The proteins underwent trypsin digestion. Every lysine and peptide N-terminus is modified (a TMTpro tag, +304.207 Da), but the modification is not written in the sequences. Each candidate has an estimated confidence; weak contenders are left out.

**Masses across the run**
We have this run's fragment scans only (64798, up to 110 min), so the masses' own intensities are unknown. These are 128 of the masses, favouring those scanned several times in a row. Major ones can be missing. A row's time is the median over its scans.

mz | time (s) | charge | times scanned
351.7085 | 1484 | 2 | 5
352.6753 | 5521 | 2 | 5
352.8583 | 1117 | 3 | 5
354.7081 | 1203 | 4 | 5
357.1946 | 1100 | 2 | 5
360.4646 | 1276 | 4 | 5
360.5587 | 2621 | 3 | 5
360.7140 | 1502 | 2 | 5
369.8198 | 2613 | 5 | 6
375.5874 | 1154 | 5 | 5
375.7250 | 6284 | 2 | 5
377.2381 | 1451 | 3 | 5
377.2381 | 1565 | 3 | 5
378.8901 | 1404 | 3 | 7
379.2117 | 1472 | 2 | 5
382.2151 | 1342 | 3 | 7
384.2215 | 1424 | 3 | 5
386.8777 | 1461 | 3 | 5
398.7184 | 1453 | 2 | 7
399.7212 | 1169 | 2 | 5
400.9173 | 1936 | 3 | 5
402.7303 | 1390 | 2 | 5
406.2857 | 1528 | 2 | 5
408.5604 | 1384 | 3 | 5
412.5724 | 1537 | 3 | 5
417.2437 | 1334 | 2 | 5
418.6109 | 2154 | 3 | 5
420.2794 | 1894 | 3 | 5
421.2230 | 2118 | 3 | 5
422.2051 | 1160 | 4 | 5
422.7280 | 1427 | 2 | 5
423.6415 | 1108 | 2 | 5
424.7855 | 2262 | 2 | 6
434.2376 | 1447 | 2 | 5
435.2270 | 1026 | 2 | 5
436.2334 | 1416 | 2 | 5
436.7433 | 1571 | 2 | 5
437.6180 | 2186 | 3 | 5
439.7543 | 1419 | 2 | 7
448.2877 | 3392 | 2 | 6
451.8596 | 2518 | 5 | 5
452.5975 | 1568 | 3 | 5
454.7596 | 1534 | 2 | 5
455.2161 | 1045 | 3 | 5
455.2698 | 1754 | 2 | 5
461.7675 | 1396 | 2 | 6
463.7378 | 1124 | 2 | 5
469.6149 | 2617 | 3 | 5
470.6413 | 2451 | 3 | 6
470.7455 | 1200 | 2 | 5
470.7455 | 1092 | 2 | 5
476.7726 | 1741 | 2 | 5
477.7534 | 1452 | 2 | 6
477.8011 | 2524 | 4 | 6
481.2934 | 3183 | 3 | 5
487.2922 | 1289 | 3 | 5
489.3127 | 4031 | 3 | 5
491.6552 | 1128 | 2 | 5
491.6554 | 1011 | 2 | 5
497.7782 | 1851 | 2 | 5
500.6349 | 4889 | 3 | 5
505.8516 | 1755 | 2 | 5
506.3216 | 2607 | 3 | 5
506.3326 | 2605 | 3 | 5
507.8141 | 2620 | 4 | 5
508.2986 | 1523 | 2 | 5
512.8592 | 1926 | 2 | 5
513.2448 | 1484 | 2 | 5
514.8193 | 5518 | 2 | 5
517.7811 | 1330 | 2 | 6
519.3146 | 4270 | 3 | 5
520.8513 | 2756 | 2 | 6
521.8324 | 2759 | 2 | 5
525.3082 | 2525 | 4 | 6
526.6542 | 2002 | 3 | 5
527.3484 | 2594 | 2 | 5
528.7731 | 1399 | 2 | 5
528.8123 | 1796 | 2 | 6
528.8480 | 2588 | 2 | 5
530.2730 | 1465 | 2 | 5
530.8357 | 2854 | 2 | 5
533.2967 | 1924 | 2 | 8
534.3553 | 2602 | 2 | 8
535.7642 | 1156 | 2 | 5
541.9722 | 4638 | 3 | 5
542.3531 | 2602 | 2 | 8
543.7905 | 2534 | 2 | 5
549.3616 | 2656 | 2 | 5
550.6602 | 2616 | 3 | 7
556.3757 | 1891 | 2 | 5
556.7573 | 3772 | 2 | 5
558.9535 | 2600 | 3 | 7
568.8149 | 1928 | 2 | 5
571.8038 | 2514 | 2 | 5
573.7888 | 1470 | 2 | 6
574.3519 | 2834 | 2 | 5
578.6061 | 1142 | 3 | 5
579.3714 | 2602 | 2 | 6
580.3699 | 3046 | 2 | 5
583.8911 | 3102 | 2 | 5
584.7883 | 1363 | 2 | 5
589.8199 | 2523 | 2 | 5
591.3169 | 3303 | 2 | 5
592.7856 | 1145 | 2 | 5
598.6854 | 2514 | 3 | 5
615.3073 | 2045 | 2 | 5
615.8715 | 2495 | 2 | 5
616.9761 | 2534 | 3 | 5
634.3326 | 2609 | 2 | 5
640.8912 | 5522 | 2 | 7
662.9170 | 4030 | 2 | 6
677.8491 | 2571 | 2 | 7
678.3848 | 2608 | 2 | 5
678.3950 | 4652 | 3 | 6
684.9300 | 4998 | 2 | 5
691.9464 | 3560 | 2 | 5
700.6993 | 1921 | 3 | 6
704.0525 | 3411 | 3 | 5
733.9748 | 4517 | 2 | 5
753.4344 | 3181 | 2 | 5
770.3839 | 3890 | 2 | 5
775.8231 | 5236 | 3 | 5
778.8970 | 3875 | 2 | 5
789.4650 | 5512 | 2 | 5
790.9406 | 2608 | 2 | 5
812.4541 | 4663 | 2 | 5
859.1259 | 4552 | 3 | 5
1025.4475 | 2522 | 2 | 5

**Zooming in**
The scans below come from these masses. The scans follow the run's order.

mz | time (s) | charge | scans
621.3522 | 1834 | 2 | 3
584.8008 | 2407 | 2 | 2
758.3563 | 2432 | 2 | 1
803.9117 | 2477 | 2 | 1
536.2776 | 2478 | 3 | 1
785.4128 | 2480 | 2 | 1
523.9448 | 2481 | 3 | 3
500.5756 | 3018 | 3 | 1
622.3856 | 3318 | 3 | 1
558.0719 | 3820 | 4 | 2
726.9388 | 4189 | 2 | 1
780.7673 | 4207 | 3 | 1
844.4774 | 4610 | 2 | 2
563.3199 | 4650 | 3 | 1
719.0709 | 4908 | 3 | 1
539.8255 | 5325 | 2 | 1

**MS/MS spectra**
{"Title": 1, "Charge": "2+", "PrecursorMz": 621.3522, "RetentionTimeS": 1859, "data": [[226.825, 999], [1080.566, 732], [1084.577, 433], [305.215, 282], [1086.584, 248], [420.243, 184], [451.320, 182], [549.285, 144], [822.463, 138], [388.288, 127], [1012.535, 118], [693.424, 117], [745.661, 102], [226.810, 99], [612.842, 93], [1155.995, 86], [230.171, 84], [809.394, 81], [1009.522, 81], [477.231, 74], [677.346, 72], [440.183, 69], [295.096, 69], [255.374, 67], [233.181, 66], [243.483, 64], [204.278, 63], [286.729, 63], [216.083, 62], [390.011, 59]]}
Peptide matches: not identified

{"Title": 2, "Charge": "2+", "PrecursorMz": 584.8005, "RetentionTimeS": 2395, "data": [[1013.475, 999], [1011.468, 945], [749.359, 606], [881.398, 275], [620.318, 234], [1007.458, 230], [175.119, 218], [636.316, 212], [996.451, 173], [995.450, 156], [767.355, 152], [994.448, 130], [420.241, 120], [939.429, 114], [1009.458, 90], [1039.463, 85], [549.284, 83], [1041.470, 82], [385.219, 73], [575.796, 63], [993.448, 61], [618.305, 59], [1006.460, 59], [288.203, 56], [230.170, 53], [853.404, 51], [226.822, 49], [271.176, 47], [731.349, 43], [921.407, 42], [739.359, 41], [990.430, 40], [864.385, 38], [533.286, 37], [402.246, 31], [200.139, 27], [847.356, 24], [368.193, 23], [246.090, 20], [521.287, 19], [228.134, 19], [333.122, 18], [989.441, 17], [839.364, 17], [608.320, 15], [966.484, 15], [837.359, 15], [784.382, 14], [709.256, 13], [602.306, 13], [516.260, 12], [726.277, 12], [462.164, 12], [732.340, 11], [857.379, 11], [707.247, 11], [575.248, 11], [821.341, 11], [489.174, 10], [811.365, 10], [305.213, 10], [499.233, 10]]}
Peptide matches:
- DESMNIR | very high
Peak identities: y6 = 749.36, b5 = 881.40, y5 = 620.32, y1 = 175.12, b3 = 636.32, b4 = 767.36, b1 = 420.24, b2 = 549.28, y3-NH3 = 385.22, prec-H2O++ = 575.80, b3-H2O = 618.31, y2 = 288.20, a5 = 853.40, y2-NH3 = 271.18, y6-H2O = 731.35, a4 = 739.36, y4 = 533.29, y3 = 402.25, a2 = 521.29, internal SMN = 333.12, a3 = 608.32, y5-H2O = 602.31, y4-NH3 = 516.26, internal ESMN = 462.16, y6-NH3 = 732.34, whole tag = 305.21

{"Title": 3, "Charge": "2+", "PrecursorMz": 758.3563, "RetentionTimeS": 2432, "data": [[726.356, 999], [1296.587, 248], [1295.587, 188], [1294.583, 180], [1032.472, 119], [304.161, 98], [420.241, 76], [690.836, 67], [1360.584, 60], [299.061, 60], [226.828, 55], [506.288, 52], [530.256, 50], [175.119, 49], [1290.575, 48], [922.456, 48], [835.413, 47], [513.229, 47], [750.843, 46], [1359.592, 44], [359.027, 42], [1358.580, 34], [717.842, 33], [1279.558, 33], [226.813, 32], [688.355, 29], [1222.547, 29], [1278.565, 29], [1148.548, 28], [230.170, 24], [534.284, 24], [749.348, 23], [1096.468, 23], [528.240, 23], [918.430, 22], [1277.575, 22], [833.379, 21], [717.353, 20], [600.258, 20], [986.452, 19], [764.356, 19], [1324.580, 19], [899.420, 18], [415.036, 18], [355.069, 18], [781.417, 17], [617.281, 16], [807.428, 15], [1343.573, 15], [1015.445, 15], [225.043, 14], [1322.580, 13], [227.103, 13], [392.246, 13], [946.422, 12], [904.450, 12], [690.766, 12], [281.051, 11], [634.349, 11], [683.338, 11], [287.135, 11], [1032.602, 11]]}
Peptide matches:
- DNM(+15.99)AFSPEER | very high
Peak identities: prec-CH4SO++ = 726.36, y9-CH4SO = 1032.47, y2 = 304.16, b1 = 420.24, a2 = 506.29, y4 = 530.26, y1 = 175.12, b6-CH4SO = 922.46, y4-NH3 = 513.23, b4-CH4SO = 688.36, b8-CH4SO = 1148.55, b2 = 534.28, prec-H2O++ = 749.35, y9 = 1096.47, y8-CH4SO = 918.43, y5-NH3 = 600.26, b6 = 986.45, y6 = 764.36, b9-NH3 = 1324.58, b5 = 899.42, y5 = 617.28, a1 = 392.25, y2-NH3 = 287.14

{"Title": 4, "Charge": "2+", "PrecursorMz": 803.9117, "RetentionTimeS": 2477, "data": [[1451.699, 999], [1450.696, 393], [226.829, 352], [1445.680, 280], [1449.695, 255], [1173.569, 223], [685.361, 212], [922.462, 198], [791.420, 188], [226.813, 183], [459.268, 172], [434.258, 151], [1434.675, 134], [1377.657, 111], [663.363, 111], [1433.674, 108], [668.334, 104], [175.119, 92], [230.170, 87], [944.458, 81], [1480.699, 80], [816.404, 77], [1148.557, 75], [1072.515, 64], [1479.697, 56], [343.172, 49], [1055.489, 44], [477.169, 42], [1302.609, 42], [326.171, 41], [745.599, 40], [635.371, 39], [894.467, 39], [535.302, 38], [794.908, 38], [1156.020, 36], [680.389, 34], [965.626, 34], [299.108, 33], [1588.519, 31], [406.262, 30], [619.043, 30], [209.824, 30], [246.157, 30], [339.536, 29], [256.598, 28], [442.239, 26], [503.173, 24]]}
Peptide matches:
- ETQQMPEVGQR | very high
Peak identities: y10 = 1173.57, y6 = 685.36, b5 = 922.46, b4 = 791.42, y4 = 459.27, b1 = 434.26, b3 = 663.36, y6-NH3 = 668.33, y1 = 175.12, y8 = 944.46, y7 = 816.40, b7 = 1148.56, y9 = 1072.52, y3-NH3 = 343.17, y9-NH3 = 1055.49, internal PEV = 326.17, a3 = 635.37, a5 = 894.47, b2 = 535.30, prec-H2O++ = 794.91, a1 = 406.26, y4-NH3 = 442.24

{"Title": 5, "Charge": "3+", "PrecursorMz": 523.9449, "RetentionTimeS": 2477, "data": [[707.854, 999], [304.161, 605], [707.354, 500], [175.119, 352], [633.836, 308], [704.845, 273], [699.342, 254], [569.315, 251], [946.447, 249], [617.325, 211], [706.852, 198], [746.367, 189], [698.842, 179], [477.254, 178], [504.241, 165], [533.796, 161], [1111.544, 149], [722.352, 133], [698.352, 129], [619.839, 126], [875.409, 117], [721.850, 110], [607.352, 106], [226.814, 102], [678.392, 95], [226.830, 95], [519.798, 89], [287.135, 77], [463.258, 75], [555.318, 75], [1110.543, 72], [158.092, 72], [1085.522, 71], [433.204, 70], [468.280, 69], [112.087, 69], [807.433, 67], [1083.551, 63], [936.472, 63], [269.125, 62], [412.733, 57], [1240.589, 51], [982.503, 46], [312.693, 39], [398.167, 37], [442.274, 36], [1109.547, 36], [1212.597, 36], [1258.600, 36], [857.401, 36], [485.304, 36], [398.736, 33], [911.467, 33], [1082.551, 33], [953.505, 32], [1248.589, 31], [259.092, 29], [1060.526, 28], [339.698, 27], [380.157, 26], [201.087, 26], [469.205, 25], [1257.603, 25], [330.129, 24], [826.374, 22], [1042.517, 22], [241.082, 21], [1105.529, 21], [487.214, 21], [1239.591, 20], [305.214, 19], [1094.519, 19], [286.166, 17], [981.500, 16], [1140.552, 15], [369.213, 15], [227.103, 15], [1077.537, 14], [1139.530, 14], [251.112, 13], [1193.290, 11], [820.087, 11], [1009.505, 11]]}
Peptide matches:
- YRAEELAEER | very high
Peak identities: y2 = 304.16, y1 = 175.12, b8++ = 633.84, b7++ = 569.32, y8 = 946.45, y5 = 617.33, y6 = 746.37, b5++ = 477.25, y4 = 504.24, b6++ = 533.80, b9++ = 698.35, y7 = 875.41, b2-NH3 = 607.35, b3-NH3 = 678.39, y2-NH3 = 287.14, y1-NH3 = 158.09, y9-NH3 = 1085.52, y3 = 433.20, b1 = 468.28, imm R-NH3 = 112.09, b4-NH3 = 807.43, b5-NH3 = 936.47, b4++ = 412.73, b2++ = 312.69, y7-H2O = 857.40, b5 = 953.51, internal EE = 259.09, b3-NH3++ = 339.70, internal AE = 201.09, internal AEE = 330.13, internal EE-H2O = 241.08, y4-NH3 = 487.21, whole tag = 305.21

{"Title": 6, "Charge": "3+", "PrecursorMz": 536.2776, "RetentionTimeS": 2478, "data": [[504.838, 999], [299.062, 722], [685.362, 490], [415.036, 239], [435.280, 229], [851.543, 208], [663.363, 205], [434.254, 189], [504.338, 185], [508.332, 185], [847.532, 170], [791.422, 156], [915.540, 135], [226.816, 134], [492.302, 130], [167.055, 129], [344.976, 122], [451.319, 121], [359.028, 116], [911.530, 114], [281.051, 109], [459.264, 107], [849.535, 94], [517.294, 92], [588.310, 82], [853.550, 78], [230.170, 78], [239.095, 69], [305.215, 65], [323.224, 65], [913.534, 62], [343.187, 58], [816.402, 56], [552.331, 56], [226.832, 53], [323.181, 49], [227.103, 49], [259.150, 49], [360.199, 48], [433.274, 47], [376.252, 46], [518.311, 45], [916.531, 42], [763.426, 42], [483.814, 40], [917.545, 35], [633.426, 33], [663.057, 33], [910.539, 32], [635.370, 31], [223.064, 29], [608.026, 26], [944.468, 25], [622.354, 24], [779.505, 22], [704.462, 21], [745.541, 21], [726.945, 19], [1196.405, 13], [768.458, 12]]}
Same neutral mass as scan 4, at another charge and at about the same time. Shared peaks include scan 4's b1, b3, b4, y4, y6, y7 and y8.
Peptide matches:
- ETQQMPEVGQR | very high
Peak identities: y6 = 685.36, b3 = 663.36, b1 = 434.25, b4 = 791.42, y4 = 459.26, b2-H2O = 517.29, y5 = 588.31, whole tag = 305.22, y6++ = 343.19, y7 = 816.40, y3 = 360.20, a4 = 763.43, a3 = 635.37, y8 = 944.47

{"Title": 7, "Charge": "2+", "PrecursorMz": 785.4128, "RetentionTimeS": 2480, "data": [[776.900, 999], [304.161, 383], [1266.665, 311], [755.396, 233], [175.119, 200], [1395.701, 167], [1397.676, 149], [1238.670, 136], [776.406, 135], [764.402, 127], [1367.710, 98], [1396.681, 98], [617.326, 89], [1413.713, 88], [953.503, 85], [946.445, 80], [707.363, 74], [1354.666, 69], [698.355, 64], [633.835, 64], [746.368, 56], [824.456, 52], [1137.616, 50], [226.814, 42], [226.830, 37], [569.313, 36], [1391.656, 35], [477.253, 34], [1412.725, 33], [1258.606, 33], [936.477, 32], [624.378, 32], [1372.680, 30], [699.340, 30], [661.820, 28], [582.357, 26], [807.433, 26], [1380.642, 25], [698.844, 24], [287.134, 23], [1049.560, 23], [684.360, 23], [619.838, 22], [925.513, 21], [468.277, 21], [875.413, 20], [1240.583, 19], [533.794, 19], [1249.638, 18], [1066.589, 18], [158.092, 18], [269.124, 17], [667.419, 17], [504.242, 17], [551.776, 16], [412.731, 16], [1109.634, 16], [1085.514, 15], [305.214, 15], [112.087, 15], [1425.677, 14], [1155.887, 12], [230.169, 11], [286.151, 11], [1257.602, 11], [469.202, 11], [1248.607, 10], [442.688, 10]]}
Same neutral mass as scan 5, at another charge and at about the same time. Recurring here: scan 5's b9++, y1, y2, y4, y5, y6, y7 and y8.
Peptide matches:
- YRAEELAEER | very high
Peak identities: prec-NH3++ = 776.90, y2 = 304.16, b8 = 1266.67, y1 = 175.12, b9 = 1395.70, a8 = 1238.67, prec-H2O++ = 776.41, a9 = 1367.71, y5 = 617.33, b5 = 953.50, y8 = 946.45, b9++ = 698.36, b8++ = 633.84, y6 = 746.37, b4 = 824.46, b7 = 1137.62, b7++ = 569.31, b5++ = 477.25, b5-NH3 = 936.48, b2 = 624.38, b4-NH3 = 807.43, y2-NH3 = 287.13, b6-NH3 = 1049.56, b1 = 468.28, y7 = 875.41, b6++ = 533.79, b8-NH3 = 1249.64, b6 = 1066.59, y1-NH3 = 158.09, a3 = 667.42, y4 = 504.24, y9++ = 551.78, a7 = 1109.63, y9-NH3 = 1085.51, whole tag = 305.21, imm R-NH3 = 112.09, y2-H2O = 286.15

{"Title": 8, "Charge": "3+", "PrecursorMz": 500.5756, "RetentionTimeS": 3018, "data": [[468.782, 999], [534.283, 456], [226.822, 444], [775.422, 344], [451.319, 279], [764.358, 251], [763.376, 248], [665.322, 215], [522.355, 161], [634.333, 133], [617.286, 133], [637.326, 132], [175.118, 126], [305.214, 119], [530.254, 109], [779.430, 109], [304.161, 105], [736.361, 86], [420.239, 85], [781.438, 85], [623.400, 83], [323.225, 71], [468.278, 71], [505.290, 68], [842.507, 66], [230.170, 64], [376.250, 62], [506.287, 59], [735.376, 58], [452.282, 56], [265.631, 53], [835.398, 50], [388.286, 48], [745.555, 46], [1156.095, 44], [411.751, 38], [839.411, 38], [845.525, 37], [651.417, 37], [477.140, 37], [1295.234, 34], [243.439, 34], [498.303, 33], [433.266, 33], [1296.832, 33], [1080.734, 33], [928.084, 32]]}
Against scan 3, this peptide measures about 15.99 Da lighter. Shared peaks include that scan's b1, b2, y1, y2, y4, y5 and y6.
Peptide matches:
- DNMAFSPEER | very high
Peak identities: b2 = 534.28, y6 = 764.36, b3 = 665.32, y5 = 617.29, a3 = 637.33, y1 = 175.12, whole tag = 305.21, y4 = 530.25, y2 = 304.16, b4 = 736.36, b1 = 420.24, a2 = 506.29, y4++ = 265.63, y7 = 835.40

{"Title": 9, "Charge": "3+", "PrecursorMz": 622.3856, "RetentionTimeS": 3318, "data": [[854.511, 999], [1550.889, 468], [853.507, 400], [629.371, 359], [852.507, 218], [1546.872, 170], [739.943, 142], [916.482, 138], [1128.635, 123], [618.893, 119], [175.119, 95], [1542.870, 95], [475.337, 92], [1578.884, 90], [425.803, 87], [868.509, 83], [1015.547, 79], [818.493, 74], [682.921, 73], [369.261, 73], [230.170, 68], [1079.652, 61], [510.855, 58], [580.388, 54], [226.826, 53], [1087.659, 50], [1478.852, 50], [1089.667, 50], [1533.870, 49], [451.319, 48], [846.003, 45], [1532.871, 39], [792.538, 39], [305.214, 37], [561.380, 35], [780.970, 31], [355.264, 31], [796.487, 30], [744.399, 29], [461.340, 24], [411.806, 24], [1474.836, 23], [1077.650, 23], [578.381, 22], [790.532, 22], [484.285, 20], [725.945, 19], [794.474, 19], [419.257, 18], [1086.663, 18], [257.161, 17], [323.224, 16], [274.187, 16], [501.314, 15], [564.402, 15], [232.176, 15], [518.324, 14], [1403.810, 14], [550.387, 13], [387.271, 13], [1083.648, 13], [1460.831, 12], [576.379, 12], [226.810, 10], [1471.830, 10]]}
Peptide matches:
- KLVATDQNLVR | very high
Peak identities: y5 = 629.37, b8++ = 739.94, y8 = 916.48, y10 = 1128.64, b6++ = 618.89, y1 = 175.12, b3++ = 475.34, b2++ = 425.80, y9 = 1015.55, b7++ = 682.92, b1++ = 369.26, b4++ = 510.86, whole tag = 305.21, b5++ = 561.38, b9++ = 796.49, y6 = 744.40, y4-NH3 = 484.29, y2-NH3 = 257.16, y2 = 274.19, y4 = 501.31, y3 = 387.27

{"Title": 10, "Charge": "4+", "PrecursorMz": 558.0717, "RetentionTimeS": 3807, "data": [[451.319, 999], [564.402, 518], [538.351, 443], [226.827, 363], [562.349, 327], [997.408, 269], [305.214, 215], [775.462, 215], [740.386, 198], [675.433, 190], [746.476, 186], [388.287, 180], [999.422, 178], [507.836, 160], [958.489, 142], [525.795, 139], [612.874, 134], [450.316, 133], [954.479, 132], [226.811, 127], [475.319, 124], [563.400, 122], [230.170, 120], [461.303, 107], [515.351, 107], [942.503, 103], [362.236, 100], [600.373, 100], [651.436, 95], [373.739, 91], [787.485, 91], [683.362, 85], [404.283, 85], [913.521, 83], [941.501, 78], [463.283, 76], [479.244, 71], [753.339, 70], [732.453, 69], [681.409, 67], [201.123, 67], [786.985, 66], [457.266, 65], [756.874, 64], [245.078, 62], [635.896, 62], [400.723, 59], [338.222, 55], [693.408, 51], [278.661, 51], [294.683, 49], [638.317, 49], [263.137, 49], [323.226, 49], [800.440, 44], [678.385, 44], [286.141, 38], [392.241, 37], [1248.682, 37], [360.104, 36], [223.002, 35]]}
Peptide matches:
- NHIMLHVTDNVLSK | very high
Peak identities: y1 = 451.32, y2 = 538.35, whole tag = 305.21, b10++ = 740.39, b6++ = 525.80, y3 = 651.44, b9++ = 683.36, b5 = 913.52, b5++ = 457.27, b4++ = 400.72, b2++ = 278.66, b4 = 800.44

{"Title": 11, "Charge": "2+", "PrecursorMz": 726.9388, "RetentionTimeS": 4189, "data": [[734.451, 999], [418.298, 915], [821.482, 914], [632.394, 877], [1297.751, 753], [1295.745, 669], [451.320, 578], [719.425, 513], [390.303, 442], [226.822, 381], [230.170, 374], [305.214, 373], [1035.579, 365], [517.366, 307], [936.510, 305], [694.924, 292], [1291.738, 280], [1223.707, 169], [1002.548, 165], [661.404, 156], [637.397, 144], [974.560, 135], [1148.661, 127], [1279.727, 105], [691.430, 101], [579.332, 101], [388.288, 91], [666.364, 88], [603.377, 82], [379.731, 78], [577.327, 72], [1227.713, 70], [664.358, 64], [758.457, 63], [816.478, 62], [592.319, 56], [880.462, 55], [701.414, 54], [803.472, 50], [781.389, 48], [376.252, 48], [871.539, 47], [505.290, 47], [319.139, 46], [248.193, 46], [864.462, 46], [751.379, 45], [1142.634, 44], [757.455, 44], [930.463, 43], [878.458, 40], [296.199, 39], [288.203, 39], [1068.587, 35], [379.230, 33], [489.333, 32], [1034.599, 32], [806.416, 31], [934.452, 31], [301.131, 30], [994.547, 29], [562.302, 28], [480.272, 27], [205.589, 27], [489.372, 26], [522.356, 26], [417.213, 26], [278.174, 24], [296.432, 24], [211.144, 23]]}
Peptide matches:
- IVDSPWK | very high
Peak identities: y3 = 734.45, b1 = 418.30, y4 = 821.48, b3 = 632.39, y1 = 451.32, b4 = 719.43, a1 = 390.30, whole tag = 305.21, y6 = 1035.58, b2 = 517.37, y5 = 936.51, b6 = 1002.55, y2 = 637.40, a6 = 974.56, a4 = 691.43, b5 = 816.48, b4-H2O = 701.41, y4-H2O = 803.47, a2 = 489.37

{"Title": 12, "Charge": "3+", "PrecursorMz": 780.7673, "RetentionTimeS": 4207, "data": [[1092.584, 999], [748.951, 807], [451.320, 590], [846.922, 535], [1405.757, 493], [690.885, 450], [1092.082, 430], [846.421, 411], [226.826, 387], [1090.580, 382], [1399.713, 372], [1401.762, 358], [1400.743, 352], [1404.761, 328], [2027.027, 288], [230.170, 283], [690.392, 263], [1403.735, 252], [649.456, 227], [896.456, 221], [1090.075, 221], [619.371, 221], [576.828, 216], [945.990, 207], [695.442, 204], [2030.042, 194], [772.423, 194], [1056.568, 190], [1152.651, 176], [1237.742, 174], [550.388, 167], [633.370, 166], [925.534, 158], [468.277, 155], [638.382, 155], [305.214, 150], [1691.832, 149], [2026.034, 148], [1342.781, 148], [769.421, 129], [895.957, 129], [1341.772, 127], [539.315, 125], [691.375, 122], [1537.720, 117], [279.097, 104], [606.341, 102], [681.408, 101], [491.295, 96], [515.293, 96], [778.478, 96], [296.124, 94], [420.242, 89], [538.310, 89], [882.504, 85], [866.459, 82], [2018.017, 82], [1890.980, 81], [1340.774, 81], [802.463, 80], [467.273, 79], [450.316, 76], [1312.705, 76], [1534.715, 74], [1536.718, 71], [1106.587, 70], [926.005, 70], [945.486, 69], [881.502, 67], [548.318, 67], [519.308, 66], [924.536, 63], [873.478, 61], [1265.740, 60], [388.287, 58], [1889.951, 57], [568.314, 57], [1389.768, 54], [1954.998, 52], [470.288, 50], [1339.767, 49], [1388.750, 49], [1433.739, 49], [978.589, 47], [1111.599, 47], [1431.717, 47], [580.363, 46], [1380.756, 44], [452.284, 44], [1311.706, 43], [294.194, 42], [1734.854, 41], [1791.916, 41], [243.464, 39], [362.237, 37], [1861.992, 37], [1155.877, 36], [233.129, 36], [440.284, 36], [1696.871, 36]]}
Peptide matches:
- WE(-18.01)GITRPYSAEDVVK | very low
Peak identities: y1 = 451.32, b12++ iso1 = 846.92, b12++ = 846.42, y3 = 649.46, b13++ iso1 = 896.46, b4 = 772.42, y2 = 550.39, whole tag = 305.21, b12 = 1691.83, b13++ = 895.96, b1 = 491.30, b6++ = 515.29, b14++ = 945.49, b5 = 873.48, y9 = 1311.71

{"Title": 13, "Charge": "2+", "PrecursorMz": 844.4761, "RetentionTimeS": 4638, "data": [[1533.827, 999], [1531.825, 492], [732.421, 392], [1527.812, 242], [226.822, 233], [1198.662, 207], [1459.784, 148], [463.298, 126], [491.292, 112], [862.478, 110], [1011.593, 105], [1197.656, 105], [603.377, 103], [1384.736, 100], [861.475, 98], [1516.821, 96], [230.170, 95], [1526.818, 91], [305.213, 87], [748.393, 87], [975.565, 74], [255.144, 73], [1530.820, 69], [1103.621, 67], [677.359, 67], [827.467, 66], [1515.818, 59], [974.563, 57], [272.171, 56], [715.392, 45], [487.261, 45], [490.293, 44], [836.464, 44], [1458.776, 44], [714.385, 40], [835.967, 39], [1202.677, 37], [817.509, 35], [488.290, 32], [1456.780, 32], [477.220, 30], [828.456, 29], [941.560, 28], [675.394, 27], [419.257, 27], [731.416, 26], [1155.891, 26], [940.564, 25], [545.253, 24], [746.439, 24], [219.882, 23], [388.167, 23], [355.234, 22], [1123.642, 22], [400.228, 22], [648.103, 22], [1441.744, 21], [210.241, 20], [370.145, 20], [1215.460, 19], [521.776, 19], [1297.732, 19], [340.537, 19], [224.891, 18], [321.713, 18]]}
Peptide matches:
- WGEALIQVSQPR | very high
Peak identities: a1 = 463.30, b1 = 491.29, y9 = 1011.59, y11 = 1197.66, b5 = 861.48, whole tag = 305.21, b4 = 748.39, y2-NH3 = 255.14, b3 = 677.36, y7 = 827.47, b6 = 974.56, y2 = 272.17, y4 = 487.26, prec-NH3++ iso1 = 836.46, y6 = 714.39, prec-NH3++ = 835.97, y8 iso1 = 941.56, y8 = 940.56, y3 = 400.23

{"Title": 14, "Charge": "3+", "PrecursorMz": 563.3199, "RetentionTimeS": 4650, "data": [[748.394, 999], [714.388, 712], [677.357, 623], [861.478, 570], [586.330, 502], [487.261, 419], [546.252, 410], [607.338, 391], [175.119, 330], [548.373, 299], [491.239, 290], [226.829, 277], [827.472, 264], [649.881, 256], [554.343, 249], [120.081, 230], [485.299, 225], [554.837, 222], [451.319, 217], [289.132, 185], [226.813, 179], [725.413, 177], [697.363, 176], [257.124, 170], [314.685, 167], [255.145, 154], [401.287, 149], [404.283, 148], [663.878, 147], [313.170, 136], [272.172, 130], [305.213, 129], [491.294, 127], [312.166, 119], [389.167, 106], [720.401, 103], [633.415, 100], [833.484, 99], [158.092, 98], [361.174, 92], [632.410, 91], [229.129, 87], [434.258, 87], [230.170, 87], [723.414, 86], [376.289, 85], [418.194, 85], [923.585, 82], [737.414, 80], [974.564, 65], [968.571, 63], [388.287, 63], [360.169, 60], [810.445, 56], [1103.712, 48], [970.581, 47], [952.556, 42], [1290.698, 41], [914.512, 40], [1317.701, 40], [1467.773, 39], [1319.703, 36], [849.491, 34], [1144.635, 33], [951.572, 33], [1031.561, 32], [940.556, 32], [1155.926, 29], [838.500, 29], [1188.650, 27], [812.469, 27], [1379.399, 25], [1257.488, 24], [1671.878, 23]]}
Same neutral mass as scan 13, at another charge and at about the same time. Recurring here: that scan's b4, b5, b6, y2, y4, y6, y7 and y8.
Peptide matches:
- WGEALIQVSQPR | very high
Peak identities: b4 = 748.39, y6 = 714.39, b3 = 677.36, b5 = 861.48, y5 = 586.33, y4 = 487.26, y1 = 175.12, y7 = 827.47, y6-NH3 = 697.36, y2-NH3 = 255.15, y2 = 272.17, whole tag = 305.21, b1 = 491.29, a4 = 720.40, a5 = 833.48, y1-NH3 = 158.09, b6 = 974.56, y7-NH3 = 810.45, y8 = 940.56

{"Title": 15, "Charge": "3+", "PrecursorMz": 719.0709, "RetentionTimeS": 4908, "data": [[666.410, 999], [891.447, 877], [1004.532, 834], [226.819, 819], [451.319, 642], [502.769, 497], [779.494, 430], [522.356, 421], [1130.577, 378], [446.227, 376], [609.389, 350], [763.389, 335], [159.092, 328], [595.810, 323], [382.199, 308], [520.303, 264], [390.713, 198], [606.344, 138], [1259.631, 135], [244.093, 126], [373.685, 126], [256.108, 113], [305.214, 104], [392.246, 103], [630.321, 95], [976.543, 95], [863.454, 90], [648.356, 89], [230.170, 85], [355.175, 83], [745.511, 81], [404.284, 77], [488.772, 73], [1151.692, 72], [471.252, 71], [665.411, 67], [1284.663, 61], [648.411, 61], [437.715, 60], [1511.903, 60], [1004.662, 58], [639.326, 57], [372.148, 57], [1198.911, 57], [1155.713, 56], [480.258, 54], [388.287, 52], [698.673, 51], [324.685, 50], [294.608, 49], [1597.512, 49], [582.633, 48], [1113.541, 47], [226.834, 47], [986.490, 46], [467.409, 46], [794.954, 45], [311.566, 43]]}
Peptide matches:
- SQQDQIWSVLGSAK | very high
Peak identities: y4 = 666.41, b5 = 891.45, b6 = 1004.53, y1 = 451.32, y5 = 779.49, y2 = 522.36, y3 = 609.39, b4 = 763.39, imm W = 159.09, b2 = 520.30, b8-H2O = 1259.63, internal QD = 244.09, whole tag = 305.21, b1 = 392.25, a6 = 976.54, a5 = 863.45, internal QQD = 372.15

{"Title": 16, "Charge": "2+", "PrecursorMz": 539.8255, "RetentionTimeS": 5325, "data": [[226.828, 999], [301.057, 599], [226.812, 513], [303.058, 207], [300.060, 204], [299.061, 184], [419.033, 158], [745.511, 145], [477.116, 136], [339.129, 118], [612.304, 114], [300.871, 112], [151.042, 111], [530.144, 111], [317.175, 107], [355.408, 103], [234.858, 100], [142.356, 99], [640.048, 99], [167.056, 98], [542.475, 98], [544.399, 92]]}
Peptide matches: no confident match

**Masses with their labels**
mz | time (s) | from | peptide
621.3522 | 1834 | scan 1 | unlabelled
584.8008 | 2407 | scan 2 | DESMNIR
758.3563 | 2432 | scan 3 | DNM(+15.99)AFSPEER
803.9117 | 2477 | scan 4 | ETQQMPEVGQR
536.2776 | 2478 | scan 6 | ETQQMPEVGQR
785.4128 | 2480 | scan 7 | YRAEELAEER
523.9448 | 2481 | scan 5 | YRAEELAEER
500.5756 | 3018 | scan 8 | DNMAFSPEER
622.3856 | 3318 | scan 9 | KLVATDQNLVR
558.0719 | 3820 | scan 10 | NHIMLHVTDNVLSK
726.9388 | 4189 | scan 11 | IVDSPWK
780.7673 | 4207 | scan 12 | WE(-18.01)GITRPYSAEDVVK (only a guess)
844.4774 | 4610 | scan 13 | WGEALIQVSQPR
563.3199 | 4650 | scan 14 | WGEALIQVSQPR
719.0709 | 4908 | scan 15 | SQQDQIWSVLGSAK
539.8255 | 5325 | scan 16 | unlabelled